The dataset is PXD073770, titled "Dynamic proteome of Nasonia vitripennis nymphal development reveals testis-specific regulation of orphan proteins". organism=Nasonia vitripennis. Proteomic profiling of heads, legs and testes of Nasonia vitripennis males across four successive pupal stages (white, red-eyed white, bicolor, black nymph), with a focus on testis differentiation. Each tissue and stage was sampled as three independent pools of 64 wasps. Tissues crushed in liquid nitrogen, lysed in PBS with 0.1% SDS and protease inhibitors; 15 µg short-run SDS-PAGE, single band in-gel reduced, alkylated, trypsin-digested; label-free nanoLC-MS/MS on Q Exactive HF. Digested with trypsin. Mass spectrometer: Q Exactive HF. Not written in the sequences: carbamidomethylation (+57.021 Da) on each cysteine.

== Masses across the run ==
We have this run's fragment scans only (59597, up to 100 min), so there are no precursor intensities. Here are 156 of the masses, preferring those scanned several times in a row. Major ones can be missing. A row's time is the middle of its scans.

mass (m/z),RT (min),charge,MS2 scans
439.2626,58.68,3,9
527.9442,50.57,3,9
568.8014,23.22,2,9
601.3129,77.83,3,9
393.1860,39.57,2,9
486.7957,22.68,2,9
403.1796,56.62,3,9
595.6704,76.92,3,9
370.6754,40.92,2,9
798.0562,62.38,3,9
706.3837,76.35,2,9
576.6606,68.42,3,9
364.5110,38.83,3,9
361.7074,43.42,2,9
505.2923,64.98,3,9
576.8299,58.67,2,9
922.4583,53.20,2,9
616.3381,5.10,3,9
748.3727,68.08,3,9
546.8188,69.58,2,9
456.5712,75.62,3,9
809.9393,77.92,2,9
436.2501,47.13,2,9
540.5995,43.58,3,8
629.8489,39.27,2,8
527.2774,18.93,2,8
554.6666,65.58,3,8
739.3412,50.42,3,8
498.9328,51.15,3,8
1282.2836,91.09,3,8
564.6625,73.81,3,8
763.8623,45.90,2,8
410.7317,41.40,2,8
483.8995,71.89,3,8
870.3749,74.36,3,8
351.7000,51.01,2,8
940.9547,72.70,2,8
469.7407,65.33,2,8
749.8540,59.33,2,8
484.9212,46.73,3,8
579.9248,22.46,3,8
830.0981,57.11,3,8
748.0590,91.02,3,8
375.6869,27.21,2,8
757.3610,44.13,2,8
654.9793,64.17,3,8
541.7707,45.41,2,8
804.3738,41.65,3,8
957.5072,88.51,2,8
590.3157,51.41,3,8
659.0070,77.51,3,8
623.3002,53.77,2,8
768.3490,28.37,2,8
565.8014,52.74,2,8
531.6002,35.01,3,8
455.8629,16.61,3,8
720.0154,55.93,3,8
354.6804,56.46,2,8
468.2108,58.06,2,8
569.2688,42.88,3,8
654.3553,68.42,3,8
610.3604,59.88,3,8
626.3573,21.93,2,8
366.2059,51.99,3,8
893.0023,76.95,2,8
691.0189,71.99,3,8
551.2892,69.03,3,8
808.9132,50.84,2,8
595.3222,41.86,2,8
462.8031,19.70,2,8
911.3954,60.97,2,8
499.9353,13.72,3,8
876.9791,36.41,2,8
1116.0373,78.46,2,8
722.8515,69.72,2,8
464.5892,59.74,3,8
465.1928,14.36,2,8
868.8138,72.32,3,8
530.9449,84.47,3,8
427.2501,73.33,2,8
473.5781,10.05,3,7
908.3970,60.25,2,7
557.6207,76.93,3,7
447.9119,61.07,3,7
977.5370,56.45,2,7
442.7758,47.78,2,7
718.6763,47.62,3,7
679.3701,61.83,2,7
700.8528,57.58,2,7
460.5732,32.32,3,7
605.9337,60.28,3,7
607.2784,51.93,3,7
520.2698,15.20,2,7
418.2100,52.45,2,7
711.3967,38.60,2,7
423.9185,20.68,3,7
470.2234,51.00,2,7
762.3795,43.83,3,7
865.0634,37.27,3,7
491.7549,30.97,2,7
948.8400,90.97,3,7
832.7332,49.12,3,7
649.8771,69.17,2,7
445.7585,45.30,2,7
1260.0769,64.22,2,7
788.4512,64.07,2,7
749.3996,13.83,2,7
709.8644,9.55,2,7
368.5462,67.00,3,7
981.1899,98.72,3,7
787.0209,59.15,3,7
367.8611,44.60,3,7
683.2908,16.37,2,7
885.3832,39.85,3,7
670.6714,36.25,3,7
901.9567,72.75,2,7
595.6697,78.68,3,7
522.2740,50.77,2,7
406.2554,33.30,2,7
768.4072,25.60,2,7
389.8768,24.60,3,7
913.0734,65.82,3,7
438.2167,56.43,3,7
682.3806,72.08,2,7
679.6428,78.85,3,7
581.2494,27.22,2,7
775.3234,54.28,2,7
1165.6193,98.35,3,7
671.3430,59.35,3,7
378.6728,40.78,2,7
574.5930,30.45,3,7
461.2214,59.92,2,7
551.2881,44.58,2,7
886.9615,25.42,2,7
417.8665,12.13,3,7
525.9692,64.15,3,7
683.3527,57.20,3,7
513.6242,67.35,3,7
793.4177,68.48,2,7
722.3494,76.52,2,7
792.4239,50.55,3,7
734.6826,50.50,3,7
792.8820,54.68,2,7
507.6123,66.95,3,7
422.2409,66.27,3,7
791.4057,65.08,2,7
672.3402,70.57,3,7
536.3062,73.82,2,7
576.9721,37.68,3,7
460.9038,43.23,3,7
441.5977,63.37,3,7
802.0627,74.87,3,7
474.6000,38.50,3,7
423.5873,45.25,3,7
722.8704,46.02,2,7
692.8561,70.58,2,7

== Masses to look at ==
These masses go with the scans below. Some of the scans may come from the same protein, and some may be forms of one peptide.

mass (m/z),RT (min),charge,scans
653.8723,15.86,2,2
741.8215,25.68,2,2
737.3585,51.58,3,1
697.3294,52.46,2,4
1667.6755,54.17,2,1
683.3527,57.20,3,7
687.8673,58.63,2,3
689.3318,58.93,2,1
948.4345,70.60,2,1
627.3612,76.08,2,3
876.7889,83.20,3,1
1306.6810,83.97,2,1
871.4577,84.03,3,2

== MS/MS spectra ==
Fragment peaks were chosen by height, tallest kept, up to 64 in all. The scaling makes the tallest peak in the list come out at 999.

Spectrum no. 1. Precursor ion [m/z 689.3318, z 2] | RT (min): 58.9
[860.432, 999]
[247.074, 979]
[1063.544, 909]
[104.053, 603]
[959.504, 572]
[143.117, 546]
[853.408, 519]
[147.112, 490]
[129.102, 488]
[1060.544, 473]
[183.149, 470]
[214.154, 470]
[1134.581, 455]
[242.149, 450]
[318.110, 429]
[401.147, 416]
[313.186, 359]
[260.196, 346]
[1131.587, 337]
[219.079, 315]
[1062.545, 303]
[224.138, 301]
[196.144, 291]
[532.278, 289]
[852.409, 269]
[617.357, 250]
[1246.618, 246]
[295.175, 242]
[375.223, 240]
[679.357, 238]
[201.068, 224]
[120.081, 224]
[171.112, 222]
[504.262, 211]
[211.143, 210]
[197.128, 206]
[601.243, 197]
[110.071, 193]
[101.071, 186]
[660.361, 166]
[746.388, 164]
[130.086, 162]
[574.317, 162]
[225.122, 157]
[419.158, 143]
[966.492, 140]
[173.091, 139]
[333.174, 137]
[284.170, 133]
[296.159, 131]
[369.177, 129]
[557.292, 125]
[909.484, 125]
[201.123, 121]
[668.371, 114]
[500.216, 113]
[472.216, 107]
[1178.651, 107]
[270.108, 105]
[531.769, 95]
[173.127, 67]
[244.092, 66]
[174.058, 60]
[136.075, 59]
Fragment matches: y1 = 147.112, y2 = 260.196, y3 = 375.223, y4 = 504.262, y6 = 746.388, y7 = 860.432, y8 = 959.504, y9 = 1060.544, y10 = 1131.587, y11 = 1246.618, b2 = 247.074, b3 = 318.110, b4 = 419.158, y1-H2O = 129.102, y1-NH3 = 130.086, y10-H2O++ = 557.292, b4-H2O = 401.147, b5-H2O = 500.216, a2 = 219.079, internal AT = 173.091, internal TV-CO = 173.127, internal TV = 201.123, internal NE = 244.092, immonium M = 104.053
Peptide call: MDATVNELEDIK
Certainty: very strong
From: Protein disulfide-isomerase (100121753, A0A7M7G6G1)
Likely co-fragmented peptide: QLAPIYDQLGEK [z=2] - b2 = 242.149, b3 = 313.186, y3 = 333.174, y5 = 574.317, y7 = 852.409, y9 = 1062.545

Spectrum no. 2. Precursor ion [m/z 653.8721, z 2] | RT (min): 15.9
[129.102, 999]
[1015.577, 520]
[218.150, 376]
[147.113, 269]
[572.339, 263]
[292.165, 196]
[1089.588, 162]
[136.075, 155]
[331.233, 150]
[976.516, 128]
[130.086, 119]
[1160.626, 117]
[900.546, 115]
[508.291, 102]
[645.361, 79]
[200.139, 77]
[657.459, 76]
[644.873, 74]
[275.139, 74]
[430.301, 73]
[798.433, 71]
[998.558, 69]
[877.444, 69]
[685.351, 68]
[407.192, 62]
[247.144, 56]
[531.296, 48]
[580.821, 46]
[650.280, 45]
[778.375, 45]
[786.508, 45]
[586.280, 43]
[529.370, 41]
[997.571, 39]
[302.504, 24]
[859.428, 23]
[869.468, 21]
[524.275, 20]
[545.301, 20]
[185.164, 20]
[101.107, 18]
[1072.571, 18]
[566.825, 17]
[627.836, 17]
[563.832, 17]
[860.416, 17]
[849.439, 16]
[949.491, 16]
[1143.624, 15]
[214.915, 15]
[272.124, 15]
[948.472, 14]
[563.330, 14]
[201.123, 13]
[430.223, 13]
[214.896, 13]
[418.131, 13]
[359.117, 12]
Fragment matches: y1 = 147.113, y2 = 218.150, y3 = 331.233, y4 = 430.301, y5 = 529.370, y6 = 657.459, y7 = 786.508, y8 = 900.546, y9 = 1015.577, y9++ = 508.291, y10++ = 572.339, b2 = 292.165, b3 = 407.192, b5 = 650.280, b6 = 778.375, b7 = 877.444, b8 = 976.516, b9 = 1089.588, b9++ = 545.301, b10 = 1160.626, b10++ = 580.821, y1-H2O = 129.102, y1-NH3 = 130.086, y2-H2O = 200.139, y2-NH3 = 201.123, y9-H2O = 997.571, y9-NH3 = 998.558, y10-H2O++ = 563.330, y10-NH3++ = 563.832, b2-NH3 = 275.139, b7-H2O = 859.428, b7-NH3 = 860.416, b7-H2O++ = 430.223, b9-NH3 = 1072.571, prec-H2O++ = 644.873, prec-NH3++ = 645.361, internal DNE = 359.117, immonium K = 101.107, immonium Y = 136.075
Peptide call: YKDNEKVVIAK
Certainty: very strong
From: Protein disulfide-isomerase (100121753, A0A7M7G6G1)

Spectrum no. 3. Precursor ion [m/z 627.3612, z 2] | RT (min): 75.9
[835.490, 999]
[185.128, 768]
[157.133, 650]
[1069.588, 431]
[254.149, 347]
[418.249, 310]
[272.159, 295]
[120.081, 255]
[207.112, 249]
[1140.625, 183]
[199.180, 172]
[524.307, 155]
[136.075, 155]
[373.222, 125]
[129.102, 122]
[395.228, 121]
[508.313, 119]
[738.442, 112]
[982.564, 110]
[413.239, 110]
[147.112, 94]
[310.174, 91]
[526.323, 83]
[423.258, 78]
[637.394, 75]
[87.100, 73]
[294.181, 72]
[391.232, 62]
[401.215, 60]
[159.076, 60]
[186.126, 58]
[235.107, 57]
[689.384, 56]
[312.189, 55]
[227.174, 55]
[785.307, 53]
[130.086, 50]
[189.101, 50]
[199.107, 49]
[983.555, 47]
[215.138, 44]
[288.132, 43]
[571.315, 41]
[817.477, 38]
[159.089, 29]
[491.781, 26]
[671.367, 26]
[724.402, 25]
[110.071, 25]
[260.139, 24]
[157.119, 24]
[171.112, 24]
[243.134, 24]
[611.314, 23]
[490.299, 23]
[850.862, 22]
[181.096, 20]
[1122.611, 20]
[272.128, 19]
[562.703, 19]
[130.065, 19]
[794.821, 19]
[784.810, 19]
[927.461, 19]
Fragment matches: y1 = 147.112, y2 = 310.174, y3 = 423.258, y4 = 524.307, y5 = 637.394, y6 = 738.442, y7 = 835.490, y7++ = 418.249, y8 = 982.564, y8++ = 491.781, y9 = 1069.588, y10 = 1140.625, b2 = 185.128, b3 = 272.159, y1-H2O = 129.102, y1-NH3 = 130.086, y7-H2O = 817.477, y10-H2O = 1122.611, b3-H2O = 254.149, b4-H2O = 401.215, a2 = 157.133, internal AS = 159.076, internal PT-CO = 171.112, internal PT-H2O = 181.096, internal PT = 199.107, internal SF-CO = 207.112, internal TI = 215.138, internal SF = 235.107, internal PTI-H2O = 294.181, internal PTI = 312.189, internal PTIT = 413.239, internal PTITL = 526.323, internal PTITLY = 689.384, immonium F = 120.081, immonium Y = 136.075
Peptide call: IASFPTITLYK
Certainty: very strong
From: Protein disulfide-isomerase (100121753, A0A7M7G6G1)

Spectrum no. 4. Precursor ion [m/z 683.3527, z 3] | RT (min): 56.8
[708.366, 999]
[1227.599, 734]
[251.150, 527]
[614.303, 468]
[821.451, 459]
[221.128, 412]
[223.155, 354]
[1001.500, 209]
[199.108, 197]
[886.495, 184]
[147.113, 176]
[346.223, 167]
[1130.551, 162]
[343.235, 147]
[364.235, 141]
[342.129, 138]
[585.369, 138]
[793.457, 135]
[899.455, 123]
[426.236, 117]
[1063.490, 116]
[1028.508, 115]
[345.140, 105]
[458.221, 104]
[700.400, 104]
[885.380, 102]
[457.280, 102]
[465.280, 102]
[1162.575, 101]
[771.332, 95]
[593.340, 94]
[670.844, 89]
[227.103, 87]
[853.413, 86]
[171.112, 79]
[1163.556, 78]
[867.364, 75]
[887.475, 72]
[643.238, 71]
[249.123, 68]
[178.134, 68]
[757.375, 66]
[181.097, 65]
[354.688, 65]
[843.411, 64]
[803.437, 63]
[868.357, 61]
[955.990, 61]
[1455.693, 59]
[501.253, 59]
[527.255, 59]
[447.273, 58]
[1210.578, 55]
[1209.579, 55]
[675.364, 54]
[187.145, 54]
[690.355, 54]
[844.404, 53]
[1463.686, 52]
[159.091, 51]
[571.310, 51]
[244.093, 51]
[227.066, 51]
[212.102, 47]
Fragment matches: y1 = 147.113, y3 = 343.235, y4 = 457.280, y5 = 585.369, y6 = 700.400, y8 = 1001.500, y8++ = 501.253, y9 = 1130.551, y10 = 1227.599, y10++ = 614.303, y11++ = 670.844, y15++ = 899.455, y16++ = 955.990, b2 = 251.150, b3 = 364.235, b4 = 465.280, b5 = 593.340, b6 = 708.366, b6++ = 354.688, b7 = 821.451, b10 = 1162.575, b12 = 1463.686, b14++ = 853.413, y10-H2O = 1209.579, y10-NH3 = 1210.578, b3-H2O = 346.223, b4-H2O = 447.273, b6-H2O = 690.355, b7-H2O = 803.437, b14-H2O++ = 844.404, a2 = 223.155, a7 = 793.457, internal PE-CO = 199.108, internal NP = 212.102, internal PE = 227.103, internal QD = 244.093, internal PED = 342.129, internal TQD = 345.140, internal LTQD = 458.221, internal PEDWD = 643.238, internal PEDWDK = 771.332, immonium W = 159.091
Peptide call: HLLTQDLPEDWDKNPVK
Certainty: very strong
From: Protein disulfide-isomerase (100121753, A0A7M7G6G1)

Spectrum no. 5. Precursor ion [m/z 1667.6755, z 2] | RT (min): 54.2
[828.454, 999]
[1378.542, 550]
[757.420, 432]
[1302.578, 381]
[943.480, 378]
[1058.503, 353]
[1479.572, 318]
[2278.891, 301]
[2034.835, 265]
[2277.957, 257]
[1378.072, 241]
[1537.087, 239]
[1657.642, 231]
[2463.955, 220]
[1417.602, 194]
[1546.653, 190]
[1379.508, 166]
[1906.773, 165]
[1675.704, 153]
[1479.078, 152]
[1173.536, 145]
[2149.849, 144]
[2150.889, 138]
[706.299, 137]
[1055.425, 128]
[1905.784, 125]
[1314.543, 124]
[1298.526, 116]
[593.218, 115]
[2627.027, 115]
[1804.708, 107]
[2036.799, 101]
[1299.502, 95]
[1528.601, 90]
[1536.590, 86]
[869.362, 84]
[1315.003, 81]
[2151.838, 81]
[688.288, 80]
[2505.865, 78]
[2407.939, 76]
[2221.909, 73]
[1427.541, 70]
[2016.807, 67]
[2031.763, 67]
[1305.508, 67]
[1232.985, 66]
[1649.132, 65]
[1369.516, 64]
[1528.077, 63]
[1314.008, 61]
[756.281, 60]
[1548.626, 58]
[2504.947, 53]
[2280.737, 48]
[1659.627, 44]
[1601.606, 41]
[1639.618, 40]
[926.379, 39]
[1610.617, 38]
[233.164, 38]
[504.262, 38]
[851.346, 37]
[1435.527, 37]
Fragment matches: y4 = 504.262, y6 = 757.420, y7 = 828.454, y8 = 943.480, y9 = 1058.503, y10 = 1173.536, y11 = 1302.578, y12 = 1417.602, y13 = 1546.653, y14 = 1675.704, y15 = 1804.708, y16 = 1905.784, y17 = 2034.835, y18 = 2149.849, y22 = 2463.955, y23 = 2627.027, y23++ = 1314.008, y25++ = 1378.072, b7 = 706.299, b8 = 869.362, b9 = 926.379, b10 = 1055.425, b13 = 1298.526, b14 = 1427.541, b15 = 1528.601, b16 = 1657.642, b27++ = 1479.078, b28++ = 1536.590, y17-H2O = 2016.807, y23-NH3++ = 1305.508, y25-NH3++ = 1369.516, b7-H2O = 688.288, b8-H2O = 851.346, b16-H2O = 1639.618, b28-NH3++ = 1528.077, a2 = 233.164, b27++ M+1 = 1479.572, b28++ M+1 = 1537.087, y16 M+1 = 1906.773
Peptide call: FIDSDGAYGEGADETEEEDEDDDAPRKDEL via the M+2 peak
Certainty: very strong
From: Protein disulfide-isomerase (100121753, A0A7M7G6G1)

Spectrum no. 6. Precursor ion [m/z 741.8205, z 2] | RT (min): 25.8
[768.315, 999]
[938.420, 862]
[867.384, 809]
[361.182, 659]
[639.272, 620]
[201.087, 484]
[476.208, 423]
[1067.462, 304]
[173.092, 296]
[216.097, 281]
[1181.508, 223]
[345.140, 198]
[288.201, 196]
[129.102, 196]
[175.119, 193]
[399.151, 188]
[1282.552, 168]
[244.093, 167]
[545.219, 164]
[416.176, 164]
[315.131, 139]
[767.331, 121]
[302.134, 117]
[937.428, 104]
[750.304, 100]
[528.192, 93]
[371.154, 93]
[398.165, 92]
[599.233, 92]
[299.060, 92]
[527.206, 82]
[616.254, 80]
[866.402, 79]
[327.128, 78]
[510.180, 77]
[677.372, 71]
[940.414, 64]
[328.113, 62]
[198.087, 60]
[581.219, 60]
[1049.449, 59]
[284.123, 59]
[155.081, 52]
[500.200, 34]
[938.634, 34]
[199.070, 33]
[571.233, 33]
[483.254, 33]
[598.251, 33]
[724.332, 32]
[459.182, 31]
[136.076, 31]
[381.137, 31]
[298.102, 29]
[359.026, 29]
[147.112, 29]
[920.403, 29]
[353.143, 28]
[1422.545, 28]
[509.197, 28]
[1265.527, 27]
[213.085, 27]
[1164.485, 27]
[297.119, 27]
Fragment matches: y1 = 175.119, y3 = 361.182, y4 = 476.208, y5 = 639.272, y6 = 768.315, y7 = 867.384, y8 = 938.420, y9 = 1067.462, y10 = 1181.508, y11 = 1282.552, b2 = 201.087, b3 = 302.134, b4 = 416.176, b5 = 545.219, b6 = 616.254, y4-NH3 = 459.182, y6-H2O = 750.304, y8-H2O = 920.403, y9-H2O = 1049.449, y10-NH3 = 1164.485, y11-NH3 = 1265.527, b3-H2O = 284.123, b4-H2O = 398.165, b4-NH3 = 399.151, b5-H2O = 527.206, b5-NH3 = 528.192, b6-H2O = 598.251, b6-NH3 = 599.233, a2 = 173.092, internal TN-H2O = 198.087, internal TN = 216.097, internal NE = 244.093, internal NEA-H2O = 297.119, internal NEA = 315.131, internal ETN-H2O = 327.128, internal ETN = 345.140, immonium Y = 136.076
Peptide call: AETNEAVEYN[+0.9840]GER
Certainty: very strong
From: Protein disulfide-isomerase (100121753, A0A7M7G6G1)

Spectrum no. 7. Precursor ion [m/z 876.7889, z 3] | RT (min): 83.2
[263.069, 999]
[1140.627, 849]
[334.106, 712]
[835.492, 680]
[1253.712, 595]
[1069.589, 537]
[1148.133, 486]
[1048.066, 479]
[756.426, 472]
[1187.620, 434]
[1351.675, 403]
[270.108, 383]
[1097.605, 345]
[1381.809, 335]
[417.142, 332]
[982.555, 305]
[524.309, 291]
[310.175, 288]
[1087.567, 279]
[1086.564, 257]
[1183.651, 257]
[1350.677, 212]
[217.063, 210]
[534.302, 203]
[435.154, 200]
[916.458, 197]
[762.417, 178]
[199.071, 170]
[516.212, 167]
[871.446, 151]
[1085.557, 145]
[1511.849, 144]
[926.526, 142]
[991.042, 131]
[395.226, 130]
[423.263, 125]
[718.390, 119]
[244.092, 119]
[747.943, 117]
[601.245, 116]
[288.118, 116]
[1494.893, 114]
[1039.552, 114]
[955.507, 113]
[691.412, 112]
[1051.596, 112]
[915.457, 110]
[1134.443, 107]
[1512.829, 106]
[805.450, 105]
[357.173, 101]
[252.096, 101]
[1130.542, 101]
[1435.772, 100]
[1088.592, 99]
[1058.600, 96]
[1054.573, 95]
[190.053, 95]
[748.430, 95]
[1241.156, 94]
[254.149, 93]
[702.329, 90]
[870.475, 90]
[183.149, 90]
Compared with scan 3, this peptide measures about 1374.64 Da heavier. Shared peaks include scan 3's y2, y3, y4, y7, y8, y9 and y10.
Fragment matches: y2 = 310.175, y3 = 423.263, y4 = 524.309, y7 = 835.492, y8 = 982.555, y9 = 1069.589, y10 = 1140.627, y11 = 1253.712, y12 = 1381.809, y12++ = 691.412, y13 = 1494.893, y13++ = 747.943, y14++ = 805.450, y16++ = 926.526, y17++ = 991.042, y18++ = 1048.066, y19++ = 1097.605, y20++ = 1148.133, y21++ = 1183.651, y22++ = 1241.156, b2 = 263.069, b3 = 334.106, b4 = 435.154, b10 = 1134.443, y9-H2O = 1051.596, y18-NH3++ = 1039.552, y19-H2O++ = 1088.592, b2-CH4SO = 199.071, b3-CH4SO = 270.108, b4-H2O = 417.142, b5-H2O = 516.212, internal NE = 244.092, internal DAT = 288.118, internal NEL = 357.173
Peptide call: M[+15.9949]DATVNELEDIKIASFPTITLYK
Certainty: very strong
From: Protein disulfide-isomerase (100121753, A0A7M7G6G1)

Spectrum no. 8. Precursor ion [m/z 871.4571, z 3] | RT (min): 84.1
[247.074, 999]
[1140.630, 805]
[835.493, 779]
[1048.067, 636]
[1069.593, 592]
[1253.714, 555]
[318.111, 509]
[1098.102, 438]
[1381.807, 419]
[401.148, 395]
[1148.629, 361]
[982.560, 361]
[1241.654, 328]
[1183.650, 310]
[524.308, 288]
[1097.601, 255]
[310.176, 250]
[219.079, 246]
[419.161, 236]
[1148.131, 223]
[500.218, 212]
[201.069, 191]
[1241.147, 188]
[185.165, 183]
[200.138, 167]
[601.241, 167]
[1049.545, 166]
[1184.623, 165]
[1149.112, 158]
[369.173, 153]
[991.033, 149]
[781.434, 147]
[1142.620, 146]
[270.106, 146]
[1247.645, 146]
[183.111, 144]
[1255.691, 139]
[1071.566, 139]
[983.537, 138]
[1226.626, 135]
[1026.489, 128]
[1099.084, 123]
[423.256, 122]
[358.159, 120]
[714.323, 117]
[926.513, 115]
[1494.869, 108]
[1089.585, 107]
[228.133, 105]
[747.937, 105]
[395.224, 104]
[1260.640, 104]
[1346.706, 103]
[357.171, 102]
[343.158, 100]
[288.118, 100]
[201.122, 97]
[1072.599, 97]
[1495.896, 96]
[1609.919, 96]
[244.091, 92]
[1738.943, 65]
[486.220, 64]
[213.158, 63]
Relative to scan 7, the neutral mass is about 16.00 Da lighter. The peaks in common include scan 7's y13++, y16++, y17++, y18++, y19++, y20++, y21++ and y22++. Moved by the same mass: that scan's b2 to 247.074, b3 to 318.111, b4 to 419.161.
Fragment matches: y2 = 310.176, y3 = 423.256, y4 = 524.308, y7 = 835.493, y8 = 982.560, y9 = 1069.593, y10 = 1140.630, y11 = 1253.714, y12 = 1381.807, y13 = 1494.869, y13++ = 747.937, y14 = 1609.919, y15 = 1738.943, y16++ = 926.513, y17++ = 991.033, y18++ = 1048.067, y19++ = 1097.601, y20++ = 1148.131, y21++ = 1183.650, y22++ = 1241.147, b2 = 247.074, b3 = 318.111, b4 = 419.161, b4-H2O = 401.148, b5-H2O = 500.218, a2 = 219.079, internal TV-H2O = 183.111, internal TV = 201.122, internal NE = 244.091, internal DAT-H2O = 270.106, internal DAT = 288.118, internal VNE = 343.158, internal LED = 358.159, internal NELE = 486.220, y19++ M+1 = 1098.102, y20++ M+1 = 1148.629, y22++ M+1 = 1241.654
Peptide call: MDATVNELEDIKIASFPTITLYK
Certainty: very strong
From: Protein disulfide-isomerase (100121753, A0A7M7G6G1)

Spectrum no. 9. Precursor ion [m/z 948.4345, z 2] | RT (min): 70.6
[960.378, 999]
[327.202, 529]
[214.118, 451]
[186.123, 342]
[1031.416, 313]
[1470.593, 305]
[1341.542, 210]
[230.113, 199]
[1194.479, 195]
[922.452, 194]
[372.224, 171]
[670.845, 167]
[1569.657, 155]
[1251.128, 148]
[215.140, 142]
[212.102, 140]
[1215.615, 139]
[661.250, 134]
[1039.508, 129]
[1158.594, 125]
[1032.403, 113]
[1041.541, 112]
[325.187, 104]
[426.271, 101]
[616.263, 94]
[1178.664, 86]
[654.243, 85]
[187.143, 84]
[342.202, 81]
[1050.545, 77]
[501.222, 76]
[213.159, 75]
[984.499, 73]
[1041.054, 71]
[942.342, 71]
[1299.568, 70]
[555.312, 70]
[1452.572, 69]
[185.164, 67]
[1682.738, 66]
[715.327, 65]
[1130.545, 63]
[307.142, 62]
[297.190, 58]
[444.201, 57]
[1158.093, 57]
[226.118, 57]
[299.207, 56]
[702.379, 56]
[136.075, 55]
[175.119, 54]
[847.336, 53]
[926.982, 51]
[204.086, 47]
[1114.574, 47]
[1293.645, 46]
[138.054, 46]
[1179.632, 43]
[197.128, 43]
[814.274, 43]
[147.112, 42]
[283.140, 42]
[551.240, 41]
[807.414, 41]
Fragment matches: y1 = 147.112, y2 = 307.142, y3 = 444.201, y4 = 501.222, y5 = 661.250, y7 = 960.378, y8 = 1031.416, y9 = 1194.479, y10 = 1341.542, y11 = 1470.593, y12 = 1569.657, y13 = 1682.738, b2 = 214.118, b3 = 327.202, b4 = 426.271, b5 = 555.312, b6 = 702.379, y11-H2O = 1452.572, a2 = 186.123, a3 = 299.207, internal VL-CO = 185.164, internal VL = 213.159, internal LVE = 342.202, internal PW[+15.9949]CGH = 654.243, internal PW[+15.9949]CGHC = 814.274, immonium Y = 136.075
Peptide call: NVLVEFYAPW[+15.9949]CGHCK
Certainty: moderate
Could also be: NVLVEFYAP[+15.9949]WCGHCK, very weak
From: Protein disulfide-isomerase (100121753, A0A7M7G6G1)

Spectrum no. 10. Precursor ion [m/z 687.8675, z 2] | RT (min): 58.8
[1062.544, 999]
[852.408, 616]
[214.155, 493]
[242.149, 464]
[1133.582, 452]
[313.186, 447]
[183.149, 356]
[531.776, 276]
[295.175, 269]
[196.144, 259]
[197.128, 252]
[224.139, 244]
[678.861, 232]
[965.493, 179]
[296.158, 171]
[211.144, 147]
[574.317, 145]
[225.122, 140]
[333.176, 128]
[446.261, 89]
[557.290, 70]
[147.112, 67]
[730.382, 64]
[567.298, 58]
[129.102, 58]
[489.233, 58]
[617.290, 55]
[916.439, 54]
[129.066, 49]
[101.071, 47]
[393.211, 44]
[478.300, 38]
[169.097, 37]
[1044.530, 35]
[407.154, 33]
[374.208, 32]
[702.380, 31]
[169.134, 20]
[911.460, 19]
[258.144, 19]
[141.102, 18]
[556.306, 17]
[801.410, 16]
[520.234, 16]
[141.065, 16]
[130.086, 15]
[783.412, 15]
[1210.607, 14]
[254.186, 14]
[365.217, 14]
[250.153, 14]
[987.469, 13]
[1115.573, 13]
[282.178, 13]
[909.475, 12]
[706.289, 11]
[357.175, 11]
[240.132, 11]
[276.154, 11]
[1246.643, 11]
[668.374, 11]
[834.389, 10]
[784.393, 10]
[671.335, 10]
Fragment matches: y1 = 147.112, y2 = 276.154, y3 = 333.176, y4 = 446.261, y5 = 574.317, y7 = 852.408, y8 = 965.493, y9 = 1062.544, y9++ = 531.776, y10 = 1133.582, y10++ = 567.298, b2 = 242.149, b3 = 313.186, b7 = 801.410, y1-H2O = 129.102, y1-NH3 = 130.086, y2-H2O = 258.144, y5-H2O = 556.306, y5-NH3 = 557.290, y6-H2O = 671.335, y9-H2O = 1044.530, y10-H2O = 1115.573, b2-H2O = 224.139, b2-NH3 = 225.122, b3-H2O = 295.175, b3-NH3 = 296.158, b4-NH3 = 393.211, b6-H2O = 668.374, b8-H2O = 911.460, b11-H2O = 1210.607, a1 = 101.071, a2 = 214.155, prec-H2O++ = 678.861, internal AP-CO = 141.102, internal AP = 169.097, internal PI-CO = 183.149, internal PI = 211.144, internal LAP = 282.178, internal DQL = 357.175, internal PIY = 374.208, internal YDQ = 407.154, internal PIYD = 489.233, internal PIYDQ = 617.290
Peptide call: QLAPIYDQLGEK
Certainty: very strong
From: Protein disulfide-isomerase (100121753, A0A7M7G6G1)

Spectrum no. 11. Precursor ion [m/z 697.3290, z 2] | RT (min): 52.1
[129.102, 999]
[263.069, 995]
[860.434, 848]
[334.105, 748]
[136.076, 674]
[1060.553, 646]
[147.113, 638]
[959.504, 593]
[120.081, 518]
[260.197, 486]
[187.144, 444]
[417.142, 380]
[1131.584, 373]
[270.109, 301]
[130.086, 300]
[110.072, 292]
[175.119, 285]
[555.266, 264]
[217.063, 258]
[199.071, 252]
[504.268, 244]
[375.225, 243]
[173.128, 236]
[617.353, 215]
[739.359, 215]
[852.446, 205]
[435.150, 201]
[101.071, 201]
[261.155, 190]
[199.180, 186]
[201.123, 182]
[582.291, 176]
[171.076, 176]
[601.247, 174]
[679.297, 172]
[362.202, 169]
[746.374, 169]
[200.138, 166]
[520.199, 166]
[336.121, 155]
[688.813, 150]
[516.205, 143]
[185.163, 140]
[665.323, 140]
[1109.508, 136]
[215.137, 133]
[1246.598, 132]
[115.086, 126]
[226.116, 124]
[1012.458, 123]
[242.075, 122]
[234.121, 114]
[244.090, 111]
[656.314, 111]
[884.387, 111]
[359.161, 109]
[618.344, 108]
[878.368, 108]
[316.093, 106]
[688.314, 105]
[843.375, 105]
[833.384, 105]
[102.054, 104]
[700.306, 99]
Compared with scan 1, this peptide measures about 15.99 Da heavier. Shared peaks include that scan's y2, y3, y4, y7, y8, y9, y10 and y11. Moved by the same mass: scan 1's b2 to 263.069, b3 to 334.105, b4 to 435.150.
Fragment matches: y1 = 147.113, y2 = 260.197, y3 = 375.225, y4 = 504.268, y5 = 617.353, y7 = 860.434, y8 = 959.504, y9 = 1060.553, y10 = 1131.584, y11 = 1246.598, b2 = 263.069, b3 = 334.105, b4 = 435.150, y1-H2O = 129.102, y1-NH3 = 130.086, b2-CH4SO = 199.071, b3-CH4SO = 270.109, b3-H2O = 316.093, b4-H2O = 417.142, b5-H2O = 516.205, prec-H2O++ = 688.314, prec-NH3++ = 688.813, internal TV-CO = 173.128, internal TV = 201.123, internal NE = 244.090, immonium E = 102.054
Peptide call: M[+15.9949]DATVNELEDIK
Certainty: very strong
From: Protein disulfide-isomerase (100121753, A0A7M7G6G1)

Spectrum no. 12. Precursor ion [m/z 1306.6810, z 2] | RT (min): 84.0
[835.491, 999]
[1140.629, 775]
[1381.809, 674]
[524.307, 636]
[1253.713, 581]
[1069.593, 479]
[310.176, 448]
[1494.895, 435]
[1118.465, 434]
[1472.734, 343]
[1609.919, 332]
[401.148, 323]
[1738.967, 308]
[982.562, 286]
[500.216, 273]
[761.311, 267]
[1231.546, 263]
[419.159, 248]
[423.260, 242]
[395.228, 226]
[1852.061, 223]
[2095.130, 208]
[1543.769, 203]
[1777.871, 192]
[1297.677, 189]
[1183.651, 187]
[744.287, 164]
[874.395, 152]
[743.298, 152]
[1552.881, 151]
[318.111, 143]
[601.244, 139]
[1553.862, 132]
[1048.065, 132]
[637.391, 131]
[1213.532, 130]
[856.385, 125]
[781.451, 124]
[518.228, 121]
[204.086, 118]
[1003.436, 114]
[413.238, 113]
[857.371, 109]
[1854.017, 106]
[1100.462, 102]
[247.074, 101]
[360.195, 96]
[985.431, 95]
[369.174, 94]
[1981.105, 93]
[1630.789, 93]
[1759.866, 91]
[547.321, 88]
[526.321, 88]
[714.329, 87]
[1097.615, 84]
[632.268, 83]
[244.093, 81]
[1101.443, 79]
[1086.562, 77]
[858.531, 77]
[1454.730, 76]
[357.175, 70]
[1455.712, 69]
Same neutral mass as scan 8, at another charge and at about the same time. Shared peaks include scan 8's y11, y12, y13, y14, y15, y18++, y19++ and y21++.
Fragment matches: y2 = 310.176, y3 = 423.260, y4 = 524.307, y5 = 637.391, y7 = 835.491, y8 = 982.562, y9 = 1069.593, y10 = 1140.629, y11 = 1253.713, y12 = 1381.809, y13 = 1494.895, y14 = 1609.919, y15 = 1738.967, y16 = 1852.061, y17 = 1981.105, y18 = 2095.130, y18++ = 1048.065, y19++ = 1097.615, y21++ = 1183.651, b2 = 247.074, b3 = 318.111, b4 = 419.159, b5 = 518.228, b6 = 632.268, b7 = 761.311, b8 = 874.395, b9 = 1003.436, b10 = 1118.465, b11 = 1231.546, b13 = 1472.734, b14 = 1543.769, b15 = 1630.789, b16 = 1777.871, b4-H2O = 401.148, b5-H2O = 500.216, b7-H2O = 743.298, b7-NH3 = 744.287, b8-H2O = 856.385, b8-NH3 = 857.371, b9-H2O = 985.431, b10-H2O = 1100.462, b10-NH3 = 1101.443, b11-H2O = 1213.532, b13-H2O = 1454.730, b13-NH3 = 1455.712, b16-H2O = 1759.866, prec-H2O++ = 1297.677, internal NE = 244.093, internal NEL = 357.175, internal PTIT = 413.238, internal PTITL = 526.321
Peptide call: MDATVNELEDIKIASFPTITLYK
Certainty: very strong
From: Protein disulfide-isomerase (100121753, A0A7M7G6G1)

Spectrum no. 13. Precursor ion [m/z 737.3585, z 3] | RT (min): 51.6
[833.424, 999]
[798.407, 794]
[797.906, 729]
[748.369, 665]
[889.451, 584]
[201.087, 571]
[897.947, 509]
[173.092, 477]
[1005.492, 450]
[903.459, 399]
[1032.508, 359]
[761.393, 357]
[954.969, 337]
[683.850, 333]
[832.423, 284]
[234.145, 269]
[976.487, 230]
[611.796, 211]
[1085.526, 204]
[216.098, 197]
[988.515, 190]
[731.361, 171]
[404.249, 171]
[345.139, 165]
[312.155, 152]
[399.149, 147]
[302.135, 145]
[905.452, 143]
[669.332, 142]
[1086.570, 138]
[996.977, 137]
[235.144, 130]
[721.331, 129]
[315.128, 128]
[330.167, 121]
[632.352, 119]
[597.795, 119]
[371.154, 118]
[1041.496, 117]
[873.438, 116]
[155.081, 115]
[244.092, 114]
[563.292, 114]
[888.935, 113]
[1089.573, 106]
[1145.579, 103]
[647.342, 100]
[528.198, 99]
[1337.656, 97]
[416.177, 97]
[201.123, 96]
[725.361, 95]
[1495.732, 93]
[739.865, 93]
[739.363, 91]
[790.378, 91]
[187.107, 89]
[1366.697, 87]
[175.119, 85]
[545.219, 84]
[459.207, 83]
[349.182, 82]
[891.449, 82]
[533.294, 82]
Compared with scan 6, the neutral mass is about 727.43 Da heavier. Recurring here: scan 6's b2, b3, b4 and b5. Moved by the same mass: that scan's y5 to 1366.697 (y12 here), y6 to 1495.732 (y13 here).
Fragment matches: y2 = 234.145, y4 = 404.249, y5 = 533.294, y12 = 1366.697, y12++ = 683.850, y13 = 1495.732, y13++ = 748.369, y14++ = 797.906, y15++ = 833.424, y16++ = 897.947, y17++ = 954.969, y18++ = 1005.492, b2 = 201.087, b3 = 302.135, b4 = 416.177, b5 = 545.219, y13-H2O++ = 739.363, y13-NH3++ = 739.865, y16-H2O++ = 888.935, y18-NH3++ = 996.977, b4-NH3 = 399.149, b5-NH3 = 528.198, a2 = 173.092, internal LS = 201.123, internal TN = 216.098, internal NE = 244.092, internal NEA = 315.128, internal ETN = 345.139, y14++ M+1 = 798.407
Peptide call: AETNEAVEYNGERTLEGLSK
Certainty: very strong
From: Protein disulfide-isomerase (100121753, A0A7M7G6G1)
Likely co-fragmented peptide: KPGFENVTPDHVQEFVNPR [z=3] - y1 = 175.119, y5 = 632.352, y6 = 761.393, y7 = 889.451, y8 = 988.515, b10 = 1085.526, y11 = 1337.656

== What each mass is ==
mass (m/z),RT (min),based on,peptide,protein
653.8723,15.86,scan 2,YKDNEKVVIAK,Protein disulfide-isomerase (A0A7M7G6G1)
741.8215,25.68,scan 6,AETNEAVEYN[+0.9840]GER,Protein disulfide-isomerase (A0A7M7G6G1)
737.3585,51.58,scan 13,AETNEAVEYNGERTLEGLSK,Protein disulfide-isomerase (A0A7M7G6G1)
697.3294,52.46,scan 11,M[+15.9949]DATVNELEDIK,Protein disulfide-isomerase (A0A7M7G6G1)
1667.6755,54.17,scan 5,FIDSDGAYGEGADETEEEDEDDDAPRKDEL via the M+2 peak,Protein disulfide-isomerase (A0A7M7G6G1)
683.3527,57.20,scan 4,HLLTQDLPEDWDKNPVK,Protein disulfide-isomerase (A0A7M7G6G1)
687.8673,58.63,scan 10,QLAPIYDQLGEK,Protein disulfide-isomerase (A0A7M7G6G1)
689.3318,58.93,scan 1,MDATVNELEDIK,Protein disulfide-isomerase (A0A7M7G6G1)
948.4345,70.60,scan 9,NVLVEFYAPW[+15.9949]CGHCK (site uncertain),Protein disulfide-isomerase (A0A7M7G6G1)
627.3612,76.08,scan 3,IASFPTITLYK,Protein disulfide-isomerase (A0A7M7G6G1)
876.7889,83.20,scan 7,M[+15.9949]DATVNELEDIKIASFPTITLYK,Protein disulfide-isomerase (A0A7M7G6G1)
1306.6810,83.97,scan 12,MDATVNELEDIKIASFPTITLYK,Protein disulfide-isomerase (A0A7M7G6G1)
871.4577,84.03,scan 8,MDATVNELEDIKIASFPTITLYK,Protein disulfide-isomerase (A0A7M7G6G1)

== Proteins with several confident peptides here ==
- Scans 1, 2, 3, 4, 5, 6, 7, 8, 9, 10, 11, 12 and 13: 10 peptides of Protein disulfide-isomerase (100121753, A0A7M7G6G1). These scans cover residues 353-369 and 386-496 of its 496 residues.